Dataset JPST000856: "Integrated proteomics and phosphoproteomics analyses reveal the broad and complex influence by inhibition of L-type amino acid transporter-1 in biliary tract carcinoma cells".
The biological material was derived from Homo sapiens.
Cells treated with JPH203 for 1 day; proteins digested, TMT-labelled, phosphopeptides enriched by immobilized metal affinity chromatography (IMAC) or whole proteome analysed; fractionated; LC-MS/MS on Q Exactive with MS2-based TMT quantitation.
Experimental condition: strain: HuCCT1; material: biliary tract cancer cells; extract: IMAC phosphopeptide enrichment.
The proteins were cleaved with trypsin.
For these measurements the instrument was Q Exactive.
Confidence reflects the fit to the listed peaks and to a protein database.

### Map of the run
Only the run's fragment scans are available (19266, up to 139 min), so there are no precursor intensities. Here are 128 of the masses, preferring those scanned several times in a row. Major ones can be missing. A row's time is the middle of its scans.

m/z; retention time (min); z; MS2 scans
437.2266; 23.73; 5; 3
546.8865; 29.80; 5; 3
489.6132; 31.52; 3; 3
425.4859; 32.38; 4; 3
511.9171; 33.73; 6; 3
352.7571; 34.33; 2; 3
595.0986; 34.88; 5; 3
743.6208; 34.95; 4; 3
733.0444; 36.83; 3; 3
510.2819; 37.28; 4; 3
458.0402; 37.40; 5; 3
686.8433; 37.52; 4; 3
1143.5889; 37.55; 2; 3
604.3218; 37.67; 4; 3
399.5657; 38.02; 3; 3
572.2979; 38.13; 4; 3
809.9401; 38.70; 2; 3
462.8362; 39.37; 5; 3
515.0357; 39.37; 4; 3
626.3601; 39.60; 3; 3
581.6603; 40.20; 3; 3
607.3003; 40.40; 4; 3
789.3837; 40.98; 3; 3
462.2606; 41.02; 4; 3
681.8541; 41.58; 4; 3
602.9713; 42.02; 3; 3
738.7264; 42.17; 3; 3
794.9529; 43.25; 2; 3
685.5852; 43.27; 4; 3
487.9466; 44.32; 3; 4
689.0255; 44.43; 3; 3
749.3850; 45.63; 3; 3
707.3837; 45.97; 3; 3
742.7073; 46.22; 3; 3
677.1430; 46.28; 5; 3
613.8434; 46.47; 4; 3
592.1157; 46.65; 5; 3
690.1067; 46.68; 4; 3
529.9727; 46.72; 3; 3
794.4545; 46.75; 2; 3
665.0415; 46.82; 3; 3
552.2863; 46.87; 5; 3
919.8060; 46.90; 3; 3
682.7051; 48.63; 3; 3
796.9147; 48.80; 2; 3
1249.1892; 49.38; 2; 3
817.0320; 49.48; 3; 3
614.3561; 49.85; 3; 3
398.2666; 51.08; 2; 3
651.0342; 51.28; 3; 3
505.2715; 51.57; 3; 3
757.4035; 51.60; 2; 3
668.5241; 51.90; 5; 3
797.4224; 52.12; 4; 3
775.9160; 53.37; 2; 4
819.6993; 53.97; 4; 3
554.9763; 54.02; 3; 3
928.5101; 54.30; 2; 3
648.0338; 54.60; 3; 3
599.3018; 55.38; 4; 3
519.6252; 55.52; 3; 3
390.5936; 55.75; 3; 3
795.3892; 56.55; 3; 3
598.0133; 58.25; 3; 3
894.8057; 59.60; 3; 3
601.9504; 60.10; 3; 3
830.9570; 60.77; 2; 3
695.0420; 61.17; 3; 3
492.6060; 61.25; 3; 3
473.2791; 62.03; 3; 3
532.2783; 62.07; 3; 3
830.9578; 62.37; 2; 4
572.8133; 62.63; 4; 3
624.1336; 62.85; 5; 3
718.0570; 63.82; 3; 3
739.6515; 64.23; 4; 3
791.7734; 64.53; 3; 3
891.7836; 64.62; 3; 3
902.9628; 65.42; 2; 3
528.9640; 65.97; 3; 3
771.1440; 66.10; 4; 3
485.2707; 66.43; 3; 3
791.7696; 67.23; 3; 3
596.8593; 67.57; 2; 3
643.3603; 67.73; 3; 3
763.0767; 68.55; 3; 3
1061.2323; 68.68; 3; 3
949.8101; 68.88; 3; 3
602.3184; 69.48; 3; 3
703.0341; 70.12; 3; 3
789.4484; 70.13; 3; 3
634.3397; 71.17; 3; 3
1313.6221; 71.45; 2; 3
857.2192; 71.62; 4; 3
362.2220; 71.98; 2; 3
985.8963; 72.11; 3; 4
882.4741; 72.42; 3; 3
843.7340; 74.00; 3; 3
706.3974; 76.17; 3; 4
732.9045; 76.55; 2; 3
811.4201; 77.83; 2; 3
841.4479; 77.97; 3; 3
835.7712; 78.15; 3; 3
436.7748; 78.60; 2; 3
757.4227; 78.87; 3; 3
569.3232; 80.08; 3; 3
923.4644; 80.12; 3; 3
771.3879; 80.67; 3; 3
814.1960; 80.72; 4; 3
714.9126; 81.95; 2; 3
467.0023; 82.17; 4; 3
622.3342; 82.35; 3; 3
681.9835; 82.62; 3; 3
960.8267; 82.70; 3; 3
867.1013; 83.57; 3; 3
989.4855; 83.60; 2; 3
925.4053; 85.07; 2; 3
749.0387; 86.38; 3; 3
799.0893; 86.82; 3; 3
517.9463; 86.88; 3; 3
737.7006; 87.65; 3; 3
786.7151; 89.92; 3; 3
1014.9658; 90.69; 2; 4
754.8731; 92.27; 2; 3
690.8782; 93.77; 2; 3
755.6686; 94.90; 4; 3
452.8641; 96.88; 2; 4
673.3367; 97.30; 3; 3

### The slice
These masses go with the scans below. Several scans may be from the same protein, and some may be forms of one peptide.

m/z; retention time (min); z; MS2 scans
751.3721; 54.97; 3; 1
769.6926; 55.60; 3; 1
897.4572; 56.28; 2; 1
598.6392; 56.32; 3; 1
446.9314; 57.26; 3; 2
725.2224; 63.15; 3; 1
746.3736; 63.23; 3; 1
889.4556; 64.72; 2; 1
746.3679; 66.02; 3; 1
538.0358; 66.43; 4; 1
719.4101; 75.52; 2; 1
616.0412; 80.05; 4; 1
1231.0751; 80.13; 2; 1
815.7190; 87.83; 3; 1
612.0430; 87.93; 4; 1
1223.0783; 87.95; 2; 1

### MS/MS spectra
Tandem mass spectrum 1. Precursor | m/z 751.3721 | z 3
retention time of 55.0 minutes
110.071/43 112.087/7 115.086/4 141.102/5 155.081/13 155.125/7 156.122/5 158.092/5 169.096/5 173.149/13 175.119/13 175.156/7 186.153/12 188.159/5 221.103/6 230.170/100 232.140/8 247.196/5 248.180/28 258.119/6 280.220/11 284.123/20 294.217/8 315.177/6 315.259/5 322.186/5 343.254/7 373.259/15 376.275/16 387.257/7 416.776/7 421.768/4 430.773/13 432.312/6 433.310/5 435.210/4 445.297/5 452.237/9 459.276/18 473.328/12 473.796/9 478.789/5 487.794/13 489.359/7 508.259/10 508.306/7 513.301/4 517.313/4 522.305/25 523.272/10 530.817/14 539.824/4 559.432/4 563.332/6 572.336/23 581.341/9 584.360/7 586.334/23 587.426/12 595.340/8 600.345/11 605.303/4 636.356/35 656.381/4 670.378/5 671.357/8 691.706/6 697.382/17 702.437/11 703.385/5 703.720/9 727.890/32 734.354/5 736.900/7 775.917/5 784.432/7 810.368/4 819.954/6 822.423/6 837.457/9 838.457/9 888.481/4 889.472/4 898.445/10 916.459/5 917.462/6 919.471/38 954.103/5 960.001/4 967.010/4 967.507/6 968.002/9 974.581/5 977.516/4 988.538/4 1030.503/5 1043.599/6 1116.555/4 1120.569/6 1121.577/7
Candidate: [TMT6plex]-K[TMT6plex]WSNS[Phospho]QPADLAHM[Oxidation]GR, probable
Fragment ions: 175.12 (y1); 232.14 (y2); 587.43 (b1); 294.22 (b1(2+)); 387.26 (b2(2+)); 430.77 (b3(2+)); 974.58 (b4); 487.79 (b4(2+)); 158.09 (y1-NH3); 315.18 (y3-CH4SO); 452.24 (y4-CH4SO); 523.27 (y5-CH4SO); 636.36 (y6-CH4SO); 822.42 (y8-CH4SO); 919.47 (y9-CH4SO); 421.77 (b3-H2O(2+)); 478.79 (b4-H2O(2+)); 1043.60 (b5-H3PO4); 522.31 (b5-H3PO4(2+)); 586.33 (b6-H3PO4(2+)); 670.38 (b8-H3PO4(2+)); 727.89 (b9-H3PO4(2+)); 784.43 (b10-H3PO4(2+)); 819.95 (b11-H3PO4(2+)); 888.48 (b12-H3PO4(2+)); 559.43 (a1); 284.12 (internal-PAD); 322.19 (internal-LAH); 605.30 (internal-PADLAH); 110.07 (Imm-H); 112.09 (Imm-R-NH3); 230.17 (intact tag)

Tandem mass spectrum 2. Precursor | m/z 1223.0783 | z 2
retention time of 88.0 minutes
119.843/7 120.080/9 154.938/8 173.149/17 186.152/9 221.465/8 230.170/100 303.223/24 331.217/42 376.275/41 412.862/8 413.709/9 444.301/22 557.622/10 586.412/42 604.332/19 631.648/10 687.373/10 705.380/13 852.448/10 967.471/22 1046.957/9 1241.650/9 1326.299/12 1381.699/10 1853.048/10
Candidate: [TMT6plex]-TIC[Carbamidomethyl]TFDSSGFESMS[Phospho]PIK[TMT6plex], uncertain / [TMT6plex]-TIC[Carbamidomethyl]TFDSSGFES[Phospho]MSPIK[TMT6plex], outside chance / [TMT6plex]-TIC[Carbamidomethyl]TFDS[Phospho]SGFESMSPIK[TMT6plex], outside chance / [TMT6plex]-TIC[Carbamidomethyl]TFDSS[Phospho]GFESMSPIK[TMT6plex], outside chance
Positional isomers that this scan does not fully resolve.
Fragment ions (first sequence): 376.28 (y1); 586.41 (y3); 331.22 (b1); 444.30 (b2); 604.33 (b3); 705.38 (b4); 852.45 (b5); 967.47 (b6); 687.37 (b4-H2O); 303.22 (a1); 120.08 (Imm-F); 230.17 (intact tag)

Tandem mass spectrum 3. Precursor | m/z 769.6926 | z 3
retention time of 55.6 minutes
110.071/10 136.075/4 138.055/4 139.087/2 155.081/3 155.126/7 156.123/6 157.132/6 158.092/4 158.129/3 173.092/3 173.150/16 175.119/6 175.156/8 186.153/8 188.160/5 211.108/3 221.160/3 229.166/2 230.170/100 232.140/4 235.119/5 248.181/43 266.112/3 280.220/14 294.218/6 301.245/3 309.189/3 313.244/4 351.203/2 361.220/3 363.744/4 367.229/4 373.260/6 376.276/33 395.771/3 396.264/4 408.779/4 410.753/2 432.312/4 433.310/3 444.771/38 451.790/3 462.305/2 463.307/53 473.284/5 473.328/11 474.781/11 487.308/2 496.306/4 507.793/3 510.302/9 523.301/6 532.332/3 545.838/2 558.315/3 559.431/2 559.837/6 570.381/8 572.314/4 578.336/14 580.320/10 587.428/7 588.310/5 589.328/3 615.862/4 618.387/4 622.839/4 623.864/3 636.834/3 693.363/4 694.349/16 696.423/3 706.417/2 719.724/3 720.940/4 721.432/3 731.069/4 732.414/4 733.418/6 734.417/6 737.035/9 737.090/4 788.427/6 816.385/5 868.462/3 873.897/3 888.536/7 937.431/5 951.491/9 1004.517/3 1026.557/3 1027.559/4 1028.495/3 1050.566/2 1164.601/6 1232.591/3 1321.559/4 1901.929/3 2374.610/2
Candidate: [TMT6plex]-K[TMT6plex]YDY[Phospho]YYNT[Phospho]DSK[TMT6plex], outside chance / [TMT6plex]-K[TMT6plex]YDYY[Phospho]YNT[Phospho]DSK[TMT6plex], outside chance / [TMT6plex]-K[TMT6plex]YDYYY[Phospho]NT[Phospho]DSK[TMT6plex], outside chance
Positional isomers that this scan does not fully resolve.
Fragment ions (first sequence): 376.28 (y1); 463.31 (y2); 578.34 (y3); 587.43 (b1); 294.22 (b1(2+)); 816.39 (b8-H3PO4(2+)); 873.90 (b9-H3PO4(2+)); 559.43 (a1); 737.04 (precursor-H3PO4(3+)); 136.08 (Imm-Y); 230.17 (intact tag)

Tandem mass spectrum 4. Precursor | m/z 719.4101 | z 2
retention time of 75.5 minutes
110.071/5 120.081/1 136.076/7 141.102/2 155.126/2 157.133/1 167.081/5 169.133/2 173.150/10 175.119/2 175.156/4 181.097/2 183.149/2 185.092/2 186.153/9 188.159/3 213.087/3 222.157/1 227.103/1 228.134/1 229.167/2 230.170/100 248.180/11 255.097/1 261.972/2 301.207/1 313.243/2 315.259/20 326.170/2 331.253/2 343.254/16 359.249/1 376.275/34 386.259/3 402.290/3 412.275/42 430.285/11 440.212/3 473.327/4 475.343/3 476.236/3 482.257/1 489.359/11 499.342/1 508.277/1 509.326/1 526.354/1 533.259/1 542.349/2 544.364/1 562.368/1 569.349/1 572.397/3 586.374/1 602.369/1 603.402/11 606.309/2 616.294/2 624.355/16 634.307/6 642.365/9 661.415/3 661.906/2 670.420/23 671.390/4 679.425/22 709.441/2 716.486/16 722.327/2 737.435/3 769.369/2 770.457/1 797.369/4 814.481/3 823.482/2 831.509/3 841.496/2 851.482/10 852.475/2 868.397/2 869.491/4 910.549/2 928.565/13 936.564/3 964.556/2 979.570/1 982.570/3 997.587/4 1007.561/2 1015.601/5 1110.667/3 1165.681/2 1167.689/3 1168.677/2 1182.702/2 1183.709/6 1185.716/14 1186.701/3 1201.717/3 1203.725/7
Candidate: [TMT6plex]-IS[Phospho]PDLNIK[TMT6plex], secure
Fragment ions: 376.28 (y1); 489.36 (y2); 603.40 (y3); 716.49 (y4); 831.51 (y5); 928.57 (y6); 343.25 (b1); 722.33 (b4); 359.25 (y1-NH3); 586.37 (y3-NH3); 814.48 (y5-NH3); 910.55 (y6-H2O); 997.59 (y7-H3PO4); 412.28 (b2-H3PO4); 509.33 (b3-H3PO4); 624.36 (b4-H3PO4); 737.44 (b5-H3PO4); 851.48 (b6-H3PO4); 315.26 (a1); 482.26 (a2); 670.42 (precursor-H3PO4(2+)); 326.17 (internal-PDL); 440.21 (internal-PDLN); 230.17 (intact tag)

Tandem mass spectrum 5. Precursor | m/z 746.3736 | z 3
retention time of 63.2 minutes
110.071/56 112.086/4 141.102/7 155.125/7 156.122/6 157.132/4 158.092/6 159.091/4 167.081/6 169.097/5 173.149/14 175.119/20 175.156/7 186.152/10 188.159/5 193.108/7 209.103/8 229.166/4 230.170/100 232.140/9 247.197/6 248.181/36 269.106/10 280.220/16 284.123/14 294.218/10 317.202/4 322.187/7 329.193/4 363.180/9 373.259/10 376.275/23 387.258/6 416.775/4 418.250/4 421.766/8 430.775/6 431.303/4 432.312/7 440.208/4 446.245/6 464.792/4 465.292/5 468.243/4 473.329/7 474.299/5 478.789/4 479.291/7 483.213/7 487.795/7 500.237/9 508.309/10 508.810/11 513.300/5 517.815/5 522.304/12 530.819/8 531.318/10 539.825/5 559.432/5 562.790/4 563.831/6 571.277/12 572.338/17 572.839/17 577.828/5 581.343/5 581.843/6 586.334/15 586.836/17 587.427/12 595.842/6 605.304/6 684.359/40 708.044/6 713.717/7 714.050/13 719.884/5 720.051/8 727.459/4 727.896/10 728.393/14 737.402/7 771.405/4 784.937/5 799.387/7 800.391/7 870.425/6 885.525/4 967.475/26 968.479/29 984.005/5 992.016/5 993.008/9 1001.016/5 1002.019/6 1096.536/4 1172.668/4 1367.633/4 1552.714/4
Candidate: [TMT6plex]-K[TMT6plex]WSNS[Phospho]QPADLAHMGR via the M+1 peak, favoured / [TMT6plex]-K[TMT6plex]WS[Phospho]NSQPADLAHMGR via the M+1 peak, outside chance
Positional isomers that this scan does not fully resolve.
Fragment ions (first sequence): 175.12 (y1); 232.14 (y2); 363.18 (y3); 500.24 (y4); 571.28 (y5); 684.36 (y6); 799.39 (y7); 870.43 (y8); 967.48 (y9); 587.43 (b1); 294.22 (b1(2+)); 387.26 (b2(2+)); 430.78 (b3(2+)); 487.80 (b4(2+)); 158.09 (y1-NH3); 483.21 (y4-NH3); 421.77 (b3-H2O(2+)); 478.79 (b4-H2O(2+)); 522.30 (b5-H3PO4(2+)); 586.33 (b6-H3PO4(2+)); 727.90 (b9-H3PO4(2+)); 559.43 (a1); 284.12 (internal-PAD); 322.19 (internal-LAH); 468.24 (internal-PADLA); 605.30 (internal-PADLAH); 110.07 (Imm-H); 112.09 (Imm-R-NH3); 159.09 (Imm-W); 230.17 (intact tag); 479.29 (b4-H2O(2+) iso1); 586.84 (b6-H3PO4(2+) iso1); 728.39 (b9-H3PO4(2+) iso1); 800.39 (y7 iso1); 968.48 (y9 iso1)

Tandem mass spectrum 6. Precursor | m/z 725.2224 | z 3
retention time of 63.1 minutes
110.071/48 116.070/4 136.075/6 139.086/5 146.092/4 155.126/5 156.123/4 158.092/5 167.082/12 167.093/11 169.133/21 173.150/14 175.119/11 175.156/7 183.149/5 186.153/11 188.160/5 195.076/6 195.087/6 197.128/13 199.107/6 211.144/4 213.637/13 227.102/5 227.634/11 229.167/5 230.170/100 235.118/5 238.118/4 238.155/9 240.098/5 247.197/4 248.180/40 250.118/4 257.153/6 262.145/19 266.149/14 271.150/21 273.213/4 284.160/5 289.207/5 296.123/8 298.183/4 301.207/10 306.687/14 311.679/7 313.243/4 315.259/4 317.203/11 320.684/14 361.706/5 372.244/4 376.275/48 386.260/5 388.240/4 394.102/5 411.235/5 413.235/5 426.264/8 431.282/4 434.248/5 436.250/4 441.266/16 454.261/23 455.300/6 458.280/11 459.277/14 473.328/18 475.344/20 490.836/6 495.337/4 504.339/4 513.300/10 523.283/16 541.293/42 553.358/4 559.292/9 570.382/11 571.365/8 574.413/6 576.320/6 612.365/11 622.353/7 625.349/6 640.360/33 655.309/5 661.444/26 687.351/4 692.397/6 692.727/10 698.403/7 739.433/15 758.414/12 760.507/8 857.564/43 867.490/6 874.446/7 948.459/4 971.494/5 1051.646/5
Candidate: unidentified

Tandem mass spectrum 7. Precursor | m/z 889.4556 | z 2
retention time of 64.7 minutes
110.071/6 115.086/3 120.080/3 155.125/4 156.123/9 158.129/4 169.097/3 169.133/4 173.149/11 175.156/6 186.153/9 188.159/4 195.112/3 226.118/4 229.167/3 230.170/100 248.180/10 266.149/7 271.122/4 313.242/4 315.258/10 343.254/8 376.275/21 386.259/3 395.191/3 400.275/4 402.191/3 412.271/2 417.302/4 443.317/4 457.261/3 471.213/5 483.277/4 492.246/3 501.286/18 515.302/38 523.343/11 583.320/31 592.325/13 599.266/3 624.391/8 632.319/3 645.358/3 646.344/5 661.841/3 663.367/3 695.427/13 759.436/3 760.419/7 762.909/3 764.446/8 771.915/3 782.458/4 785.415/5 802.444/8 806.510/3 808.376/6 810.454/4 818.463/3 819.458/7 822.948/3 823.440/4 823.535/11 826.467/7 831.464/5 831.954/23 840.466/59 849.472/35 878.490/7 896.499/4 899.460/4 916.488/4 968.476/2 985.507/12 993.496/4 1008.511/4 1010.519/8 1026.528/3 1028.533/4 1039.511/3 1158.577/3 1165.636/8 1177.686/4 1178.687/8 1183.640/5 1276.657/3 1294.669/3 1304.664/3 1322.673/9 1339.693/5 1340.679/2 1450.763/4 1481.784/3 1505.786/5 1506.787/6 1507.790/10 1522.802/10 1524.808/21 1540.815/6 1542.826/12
Candidate: [TMT6plex]-LGDMRNS[Phospho]ATFK[TMT6plex], secure
Fragment ions: 376.28 (y1); 523.34 (y2); 624.39 (y3); 695.43 (y4); 343.25 (b1); 400.28 (b2); 515.30 (b3); 646.34 (b4); 802.44 (b5); 916.49 (b6); 764.45 (y5-H3PO4); 878.49 (y6-H3PO4); 1165.64 (y8-H3PO4); 583.32 (y8-H3PO4(2+)); 785.42 (b5-NH3); 899.46 (b6-NH3); 985.51 (b7-H3PO4); 1304.66 (b10-H3PO4); 315.26 (a1); 840.47 (precursor-H3PO4(2+)); 402.19 (internal-MRN); 120.08 (Imm-F); 230.17 (intact tag)

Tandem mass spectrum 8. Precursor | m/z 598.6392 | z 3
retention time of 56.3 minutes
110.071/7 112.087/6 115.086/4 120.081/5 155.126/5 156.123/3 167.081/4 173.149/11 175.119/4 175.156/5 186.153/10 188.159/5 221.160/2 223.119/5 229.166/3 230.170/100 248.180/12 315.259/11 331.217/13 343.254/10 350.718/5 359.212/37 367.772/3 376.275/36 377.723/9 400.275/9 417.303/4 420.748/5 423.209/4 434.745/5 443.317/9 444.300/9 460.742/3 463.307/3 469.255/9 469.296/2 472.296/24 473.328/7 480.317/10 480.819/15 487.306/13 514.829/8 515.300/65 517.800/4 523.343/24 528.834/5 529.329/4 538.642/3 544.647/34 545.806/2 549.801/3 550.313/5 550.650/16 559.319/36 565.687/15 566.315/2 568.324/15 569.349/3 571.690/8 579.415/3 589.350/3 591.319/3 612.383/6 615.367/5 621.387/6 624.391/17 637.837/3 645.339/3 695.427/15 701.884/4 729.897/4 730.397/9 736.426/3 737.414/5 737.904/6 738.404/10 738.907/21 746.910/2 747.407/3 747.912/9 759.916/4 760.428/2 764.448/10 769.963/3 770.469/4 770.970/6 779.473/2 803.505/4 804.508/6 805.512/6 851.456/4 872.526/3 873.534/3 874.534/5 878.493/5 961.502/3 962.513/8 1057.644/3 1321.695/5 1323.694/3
Compared with scan 7, this peptide measures about 16.00 Da heavier. Recurring here: that scan's b1, b2, b3, y1, y2, y3 and y4.
Candidate: [TMT6plex]-LGDM[Oxidation]RNS[Phospho]ATFK[TMT6plex], secure
Fragment ions: 376.28 (y1); 523.34 (y2); 624.39 (y3); 695.43 (y4); 343.25 (b1); 400.28 (b2); 515.30 (b3); 764.45 (y5-H3PO4); 878.49 (y6-H3PO4); 517.80 (y7-H3PO4(2+)); 591.32 (y8-H3PO4(2+)); 315.26 (a1); 487.31 (a3); 112.09 (Imm-R-NH3); 120.08 (Imm-F); 230.17 (intact tag)

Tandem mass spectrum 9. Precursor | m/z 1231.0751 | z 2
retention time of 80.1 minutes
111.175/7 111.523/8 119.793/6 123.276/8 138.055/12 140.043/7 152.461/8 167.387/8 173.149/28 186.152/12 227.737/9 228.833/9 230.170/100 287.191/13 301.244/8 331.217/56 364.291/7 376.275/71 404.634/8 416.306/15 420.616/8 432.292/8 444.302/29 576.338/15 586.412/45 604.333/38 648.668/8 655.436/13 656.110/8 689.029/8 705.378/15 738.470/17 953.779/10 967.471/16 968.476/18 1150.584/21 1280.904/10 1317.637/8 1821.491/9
Candidate: [TMT6plex]-TIC[Carbamidomethyl]TFDSSGFESM[Oxidation]S[Phospho]PIK[TMT6plex], probable
Fragment ions: 376.28 (y1); 586.41 (y3); 331.22 (b1); 444.30 (b2); 604.33 (b3); 705.38 (b4); 967.47 (b6); 655.44 (y4-H3PO4); 416.31 (a2); 576.34 (a3); 230.17 (intact tag); 968.48 (b6 iso1)

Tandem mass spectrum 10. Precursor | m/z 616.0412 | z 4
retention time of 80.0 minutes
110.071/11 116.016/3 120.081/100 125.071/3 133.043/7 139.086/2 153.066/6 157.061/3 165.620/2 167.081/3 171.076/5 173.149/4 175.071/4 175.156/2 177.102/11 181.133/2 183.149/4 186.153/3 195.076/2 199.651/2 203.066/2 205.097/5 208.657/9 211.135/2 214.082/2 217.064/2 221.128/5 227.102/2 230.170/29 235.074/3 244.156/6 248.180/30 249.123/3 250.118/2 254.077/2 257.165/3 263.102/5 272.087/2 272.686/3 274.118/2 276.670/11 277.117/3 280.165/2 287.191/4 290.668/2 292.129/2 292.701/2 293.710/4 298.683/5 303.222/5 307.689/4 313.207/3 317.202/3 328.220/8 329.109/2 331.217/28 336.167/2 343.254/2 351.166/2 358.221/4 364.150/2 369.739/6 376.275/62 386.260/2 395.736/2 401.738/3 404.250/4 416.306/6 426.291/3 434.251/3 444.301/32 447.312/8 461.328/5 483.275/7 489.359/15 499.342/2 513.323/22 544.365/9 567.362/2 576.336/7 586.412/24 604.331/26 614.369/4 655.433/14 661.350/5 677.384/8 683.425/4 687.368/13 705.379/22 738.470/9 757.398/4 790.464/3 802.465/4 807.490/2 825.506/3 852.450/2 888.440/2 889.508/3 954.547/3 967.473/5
Same neutral mass as scan 9, in a different charge state and at about the same time. The peaks in common include that scan's b1, b2, b3, b4, b6, y1 and y3.
Candidate: [TMT6plex]-TIC[Carbamidomethyl]TFDSSGFESM[Oxidation]S[Phospho]PIK[TMT6plex], secure
Fragment ions: 376.28 (y1); 489.36 (y2); 586.41 (y3); 293.71 (y3(2+)); 331.22 (b1); 444.30 (b2); 604.33 (b3); 705.38 (b4); 852.45 (b5); 967.47 (b6); 655.43 (y4-H3PO4); 328.22 (y4-H3PO4(2+)); 802.47 (y5-H3PO4); 401.74 (y5-H3PO4(2+)); 889.51 (y6-H3PO4); 426.29 (b2-H2O); 687.37 (b4-H2O); 303.22 (a1); 416.31 (a2); 576.34 (a3); 677.38 (a4); 157.06 (internal-SS-H2O); 175.07 (internal-SS); 177.10 (internal-GF-CO); 203.07 (internal-DS); 205.10 (internal-GF); 217.06 (internal-SM[Oxidation]-H2O); 221.13 (internal-TF-CO); 235.07 (internal-SM[Oxidation]); 249.12 (internal-TF); 263.10 (internal-FD); 274.12 (internal-SGF-H2O); 277.12 (internal-FE); 292.13 (internal-SGF); 364.15 (internal-TFD); 120.08 (Imm-F); 133.04 (Imm-C(cam)); 230.17 (intact tag)

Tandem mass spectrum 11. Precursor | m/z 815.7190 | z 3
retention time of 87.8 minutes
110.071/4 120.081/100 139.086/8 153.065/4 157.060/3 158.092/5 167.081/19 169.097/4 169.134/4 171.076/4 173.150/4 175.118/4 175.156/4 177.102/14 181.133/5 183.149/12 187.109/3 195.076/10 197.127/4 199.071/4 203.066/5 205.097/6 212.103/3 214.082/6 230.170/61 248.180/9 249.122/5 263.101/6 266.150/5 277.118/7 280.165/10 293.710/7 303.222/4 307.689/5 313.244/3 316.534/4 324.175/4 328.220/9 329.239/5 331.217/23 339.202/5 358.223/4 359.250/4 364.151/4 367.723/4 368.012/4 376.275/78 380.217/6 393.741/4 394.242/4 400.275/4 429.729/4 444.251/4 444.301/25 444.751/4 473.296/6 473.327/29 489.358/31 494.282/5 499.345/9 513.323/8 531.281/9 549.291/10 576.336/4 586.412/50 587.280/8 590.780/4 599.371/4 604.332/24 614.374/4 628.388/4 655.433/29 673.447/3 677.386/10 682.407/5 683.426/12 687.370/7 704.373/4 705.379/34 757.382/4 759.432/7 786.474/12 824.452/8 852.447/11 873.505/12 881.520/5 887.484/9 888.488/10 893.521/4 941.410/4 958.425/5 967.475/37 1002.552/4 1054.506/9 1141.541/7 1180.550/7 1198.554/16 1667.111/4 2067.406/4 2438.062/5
Compared with scan 9, the neutral mass is about 16.00 Da lighter. The peaks in common include scan 9's b1, b2, b3, b4, b6, y1 and y3.
Candidate: [TMT6plex]-TIC[Carbamidomethyl]TFDSSGFESMS[Phospho]PIK[TMT6plex], secure
Fragment ions: 376.28 (y1); 489.36 (y2); 586.41 (y3); 293.71 (y3(2+)); 331.22 (b1); 444.30 (b2); 604.33 (b3); 705.38 (b4); 852.45 (b5); 967.48 (b6); 1054.51 (b7); 1141.54 (b8); 1198.55 (b9); 359.25 (y1-NH3); 655.43 (y4-H3PO4); 328.22 (y4-H3PO4(2+)); 786.47 (y5-H3PO4); 393.74 (y5-H3PO4(2+)); 873.51 (y6-H3PO4); 1002.55 (y7-H3PO4); 687.37 (b4-H2O); 1180.55 (b9-H2O); 303.22 (a1); 576.34 (a3); 677.39 (a4); 824.45 (a5); 177.10 (internal-GF-CO); 203.07 (internal-DS); 205.10 (internal-GF); 249.12 (internal-TF); 263.10 (internal-FD); 277.12 (internal-FE); 364.15 (internal-TFD); 120.08 (Imm-F); 230.17 (intact tag)

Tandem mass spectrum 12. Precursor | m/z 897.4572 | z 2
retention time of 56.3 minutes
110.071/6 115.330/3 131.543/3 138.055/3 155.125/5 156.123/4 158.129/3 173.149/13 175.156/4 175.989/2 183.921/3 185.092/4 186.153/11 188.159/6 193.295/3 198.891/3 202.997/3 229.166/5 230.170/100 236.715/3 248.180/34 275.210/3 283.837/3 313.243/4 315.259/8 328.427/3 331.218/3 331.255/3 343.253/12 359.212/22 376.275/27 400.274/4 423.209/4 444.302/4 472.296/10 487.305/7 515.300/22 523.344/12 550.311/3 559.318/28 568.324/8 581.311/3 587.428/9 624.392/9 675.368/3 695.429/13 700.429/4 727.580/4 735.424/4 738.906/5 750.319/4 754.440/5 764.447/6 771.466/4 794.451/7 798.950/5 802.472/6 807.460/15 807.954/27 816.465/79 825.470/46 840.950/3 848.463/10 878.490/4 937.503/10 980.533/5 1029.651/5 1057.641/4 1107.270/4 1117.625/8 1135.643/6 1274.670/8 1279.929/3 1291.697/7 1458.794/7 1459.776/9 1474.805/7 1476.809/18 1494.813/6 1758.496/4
The same neutral mass as scan 8, at another charge and at about the same time. The peaks in common include that scan's b1, b2, b3, y1, y2, y3 and y4.
Candidate: [TMT6plex]-LGDM[Oxidation]RNS[Phospho]ATFK[TMT6plex], secure
Fragment ions: 376.28 (y1); 523.34 (y2); 624.39 (y3); 695.43 (y4); 343.25 (b1); 400.27 (b2); 515.30 (b3); 764.45 (y5-H3PO4); 878.49 (y6-H3PO4); 754.44 (b5-CH4SO); 315.26 (a1); 487.31 (a3); 848.46 (precursor-H3PO4(2+)); 230.17 (intact tag)

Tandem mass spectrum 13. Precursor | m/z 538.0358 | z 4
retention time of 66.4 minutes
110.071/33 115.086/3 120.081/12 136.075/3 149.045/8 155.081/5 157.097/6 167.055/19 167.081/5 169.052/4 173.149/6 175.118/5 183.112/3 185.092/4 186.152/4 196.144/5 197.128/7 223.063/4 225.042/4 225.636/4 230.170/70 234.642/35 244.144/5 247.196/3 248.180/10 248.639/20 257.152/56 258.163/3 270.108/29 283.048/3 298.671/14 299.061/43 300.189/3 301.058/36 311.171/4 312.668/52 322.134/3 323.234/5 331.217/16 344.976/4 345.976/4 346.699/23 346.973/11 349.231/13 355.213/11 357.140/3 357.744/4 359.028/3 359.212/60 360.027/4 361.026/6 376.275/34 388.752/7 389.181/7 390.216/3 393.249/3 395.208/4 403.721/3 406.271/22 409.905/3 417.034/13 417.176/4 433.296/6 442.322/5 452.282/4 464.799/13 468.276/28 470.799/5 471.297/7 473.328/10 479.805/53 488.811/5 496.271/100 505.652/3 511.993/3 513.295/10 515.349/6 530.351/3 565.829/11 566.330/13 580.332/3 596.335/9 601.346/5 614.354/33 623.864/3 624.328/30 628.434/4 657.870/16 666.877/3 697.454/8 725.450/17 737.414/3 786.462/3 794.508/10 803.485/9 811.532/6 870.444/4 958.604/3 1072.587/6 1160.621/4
Candidate: [TMT6plex]-EHQISPGDFPS[Phospho]LRK[TMT6plex], secure
Fragment ions: 376.28 (y1); 323.23 (y3(2+)); 359.21 (b1); 496.27 (b2); 248.64 (b2(2+)); 624.33 (b3); 312.67 (b3(2+)); 737.41 (b4); 515.35 (y2-NH3); 628.43 (y3-NH3); 357.74 (y4-H3PO4(2+)); 811.53 (y5-H3PO4); 406.27 (y5-H3PO4(2+)); 958.60 (y6-H3PO4); 479.81 (y6-H3PO4(2+)); 565.83 (y8-H3PO4(2+)); 614.35 (y9-H3PO4(2+)); 657.87 (y10-H3PO4(2+)); 403.72 (b5-H2O(2+)); 331.22 (a1); 468.28 (a2); 596.34 (a3); 155.08 (internal-PG); 157.10 (internal-SP-CO); 167.08 (internal-SP-H2O); 185.09 (internal-SP); 270.11 (internal-PGD); 357.14 (internal-SPGD); 417.18 (internal-PGDF); 110.07 (Imm-H); 120.08 (Imm-F); 230.17 (intact tag); 566.33 (y8-H3PO4(2+) iso1)

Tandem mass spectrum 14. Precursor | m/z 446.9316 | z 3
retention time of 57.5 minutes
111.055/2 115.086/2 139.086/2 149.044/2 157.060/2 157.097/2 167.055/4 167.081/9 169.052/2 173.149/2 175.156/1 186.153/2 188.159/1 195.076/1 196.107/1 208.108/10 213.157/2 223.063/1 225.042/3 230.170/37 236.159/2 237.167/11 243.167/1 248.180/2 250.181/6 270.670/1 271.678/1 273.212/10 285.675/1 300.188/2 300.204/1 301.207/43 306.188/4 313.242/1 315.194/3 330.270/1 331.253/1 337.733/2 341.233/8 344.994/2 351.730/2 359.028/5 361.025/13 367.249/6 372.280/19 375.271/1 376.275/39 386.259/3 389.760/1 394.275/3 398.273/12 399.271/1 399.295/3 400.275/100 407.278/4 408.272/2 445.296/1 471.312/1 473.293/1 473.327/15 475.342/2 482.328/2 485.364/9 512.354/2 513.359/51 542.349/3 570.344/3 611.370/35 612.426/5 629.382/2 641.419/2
Candidate: [TMT6plex]-AVIVSS[Phospho]PK[TMT6plex], probable / [TMT6plex]-AVIVS[Phospho]SPK[TMT6plex], outside chance
Positional isomers that this scan does not fully resolve.
Fragment ions (first sequence): 376.28 (y1); 473.33 (y2); 237.17 (y2(2+)); 301.21 (b1); 400.28 (b2); 513.36 (b3); 612.43 (b4); 542.35 (y3-H3PO4); 271.68 (y3-H3PO4(2+)); 629.38 (y4-H3PO4); 315.19 (y4-H3PO4(2+)); 273.21 (a1); 372.28 (a2); 485.36 (a3); 213.16 (internal-VI); 300.19 (internal-IVS); 230.17 (intact tag)

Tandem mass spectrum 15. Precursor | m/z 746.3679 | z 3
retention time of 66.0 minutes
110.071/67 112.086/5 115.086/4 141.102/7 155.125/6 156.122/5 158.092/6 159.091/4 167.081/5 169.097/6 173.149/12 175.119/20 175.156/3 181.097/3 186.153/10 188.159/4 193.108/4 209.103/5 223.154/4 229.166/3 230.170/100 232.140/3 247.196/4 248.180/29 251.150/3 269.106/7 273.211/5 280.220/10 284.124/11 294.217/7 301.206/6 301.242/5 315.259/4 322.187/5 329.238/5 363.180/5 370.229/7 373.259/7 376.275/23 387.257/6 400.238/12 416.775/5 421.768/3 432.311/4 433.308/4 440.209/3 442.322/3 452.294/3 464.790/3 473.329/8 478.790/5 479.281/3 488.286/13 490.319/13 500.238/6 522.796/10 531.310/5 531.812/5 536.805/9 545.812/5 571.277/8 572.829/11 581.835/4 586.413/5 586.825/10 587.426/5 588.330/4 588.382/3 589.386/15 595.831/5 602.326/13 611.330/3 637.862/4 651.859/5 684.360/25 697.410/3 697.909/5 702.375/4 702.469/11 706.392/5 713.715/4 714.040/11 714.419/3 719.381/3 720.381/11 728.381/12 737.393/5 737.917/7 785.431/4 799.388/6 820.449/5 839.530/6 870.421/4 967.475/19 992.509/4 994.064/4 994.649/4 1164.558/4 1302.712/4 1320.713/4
Relative to scan 1, this peptide measures about 15.01 Da lighter. Recurring here: that scan's b1, b1(2+), b2(2+), y1 and y2.
Candidate: [TMT6plex]-K[TMT6plex]WS[Phospho]N[Deamidated]SQPADLAHMGR, probable
Fragment ions: 175.12 (y1); 232.14 (y2); 363.18 (y3); 500.24 (y4); 571.28 (y5); 684.36 (y6); 799.39 (y7); 870.42 (y8); 967.48 (y9); 587.43 (b1); 294.22 (b1(2+)); 387.26 (b2(2+)); 158.09 (y1-NH3); 1164.56 (y11-H2O); 421.77 (b3-H3PO4(2+)); 479.28 (b4-H3PO4(2+)); 522.80 (b5-H3PO4(2+)); 586.83 (b6-H3PO4(2+)); 728.38 (b9-H3PO4(2+)); 820.45 (b11-H3PO4(2+)); 713.72 (precursor-H3PO4(3+)); 284.12 (internal-PAD); 322.19 (internal-LAH); 110.07 (Imm-H); 112.09 (Imm-R-NH3); 159.09 (Imm-W); 230.17 (intact tag)

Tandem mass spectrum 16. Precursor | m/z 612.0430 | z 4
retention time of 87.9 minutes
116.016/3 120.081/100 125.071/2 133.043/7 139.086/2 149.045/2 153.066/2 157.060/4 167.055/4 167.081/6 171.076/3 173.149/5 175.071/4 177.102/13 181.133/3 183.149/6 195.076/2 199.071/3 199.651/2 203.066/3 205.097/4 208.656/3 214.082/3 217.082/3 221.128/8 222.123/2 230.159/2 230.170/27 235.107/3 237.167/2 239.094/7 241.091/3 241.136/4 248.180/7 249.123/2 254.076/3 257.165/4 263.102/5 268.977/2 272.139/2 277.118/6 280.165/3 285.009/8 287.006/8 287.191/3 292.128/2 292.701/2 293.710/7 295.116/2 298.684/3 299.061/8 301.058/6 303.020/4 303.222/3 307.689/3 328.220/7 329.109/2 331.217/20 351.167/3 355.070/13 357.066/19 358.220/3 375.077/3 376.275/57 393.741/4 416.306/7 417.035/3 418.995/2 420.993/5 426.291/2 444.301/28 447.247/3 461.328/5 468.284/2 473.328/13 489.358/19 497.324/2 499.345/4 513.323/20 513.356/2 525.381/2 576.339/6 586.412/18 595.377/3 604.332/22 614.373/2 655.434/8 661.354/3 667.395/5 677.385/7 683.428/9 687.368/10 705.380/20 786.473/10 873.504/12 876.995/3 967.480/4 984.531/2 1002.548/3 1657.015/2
The same neutral mass as scan 11, at another charge and at about the same time. Recurring here: that scan's b2, b3, b4, b6, y1, y2, y3 and y3(2+).
Candidate: [TMT6plex]-TIC[Carbamidomethyl]TFDSSGFESMS[Phospho]PIK[TMT6plex], secure
Fragment ions: 376.28 (y1); 489.36 (y2); 586.41 (y3); 293.71 (y3(2+)); 331.22 (b1); 444.30 (b2); 604.33 (b3); 705.38 (b4); 967.48 (b6); 655.43 (y4-H3PO4); 328.22 (y4-H3PO4(2+)); 786.47 (y5-H3PO4); 393.74 (y5-H3PO4(2+)); 873.50 (y6-H3PO4); 1002.55 (y7-H3PO4); 426.29 (b2-H2O); 687.37 (b4-H2O); 303.22 (a1); 416.31 (a2); 576.34 (a3); 677.39 (a4); 157.06 (internal-SS-H2O); 175.07 (internal-SS); 177.10 (internal-GF-CO); 199.07 (internal-ES-H2O); 203.07 (internal-DS); 205.10 (internal-GF); 217.08 (internal-ES); 221.13 (internal-TF-CO); 235.11 (internal-FD-CO); 249.12 (internal-TF); 263.10 (internal-FD); 277.12 (internal-FE); 292.13 (internal-SGF); 120.08 (Imm-F); 133.04 (Imm-C(cam)); 230.17 (intact tag)

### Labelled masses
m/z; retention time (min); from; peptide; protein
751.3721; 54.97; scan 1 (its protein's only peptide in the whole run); [TMT6plex]-K[TMT6plex]WSNS[Phospho]QPADLAHM[Oxidation]GR; SH2D3A (rests on one peptide)
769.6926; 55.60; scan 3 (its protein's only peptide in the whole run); [TMT6plex]-K[TMT6plex]YDY[Phospho]YYNT[Phospho]DSK[TMT6plex] (only a guess); IQGAP2, if the peptide is right (rests on one peptide)
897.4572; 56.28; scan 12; [TMT6plex]-LGDM[Oxidation]RNS[Phospho]ATFK[TMT6plex]; TPD52L2
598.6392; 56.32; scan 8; [TMT6plex]-LGDM[Oxidation]RNS[Phospho]ATFK[TMT6plex]; TPD52L2
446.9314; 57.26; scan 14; [TMT6plex]-AVIVSS[Phospho]PK[TMT6plex] (site uncertain); ZNF638
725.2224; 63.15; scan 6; not assigned; -
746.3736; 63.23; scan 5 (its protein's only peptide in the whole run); [TMT6plex]-K[TMT6plex]WSNS[Phospho]QPADLAHMGR via the M+1 peak (site uncertain); SH2D3A (rests on one peptide)
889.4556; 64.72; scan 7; [TMT6plex]-LGDMRNS[Phospho]ATFK[TMT6plex]; TPD52L2
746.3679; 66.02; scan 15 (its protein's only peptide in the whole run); [TMT6plex]-K[TMT6plex]WS[Phospho]N[Deamidated]SQPADLAHMGR; SH2D3A (rests on one peptide)
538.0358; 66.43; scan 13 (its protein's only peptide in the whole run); [TMT6plex]-EHQISPGDFPS[Phospho]LRK[TMT6plex]; EHD1 (rests on one peptide)
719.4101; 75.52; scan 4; [TMT6plex]-IS[Phospho]PDLNIK[TMT6plex]; CDCA2
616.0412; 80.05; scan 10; [TMT6plex]-TIC[Carbamidomethyl]TFDSSGFESM[Oxidation]S[Phospho]PIK[TMT6plex]; CDCA2
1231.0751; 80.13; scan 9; [TMT6plex]-TIC[Carbamidomethyl]TFDSSGFESM[Oxidation]S[Phospho]PIK[TMT6plex]; CDCA2
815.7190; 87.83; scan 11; [TMT6plex]-TIC[Carbamidomethyl]TFDSSGFESMS[Phospho]PIK[TMT6plex]; CDCA2
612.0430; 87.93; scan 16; [TMT6plex]-TIC[Carbamidomethyl]TFDSSGFESMS[Phospho]PIK[TMT6plex]; CDCA2
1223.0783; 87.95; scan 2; [TMT6plex]-TIC[Carbamidomethyl]TFDSSGFESMS[Phospho]PIK[TMT6plex] (site uncertain); CDCA2

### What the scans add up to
- Scans 2, 4, 9, 10, 11 and 16: 2 peptides of Cell division cycle-associated protein 2 (CDCA2, Q69YH5). These scans cover residues 755-762 and 923-939 of its 1023 residues.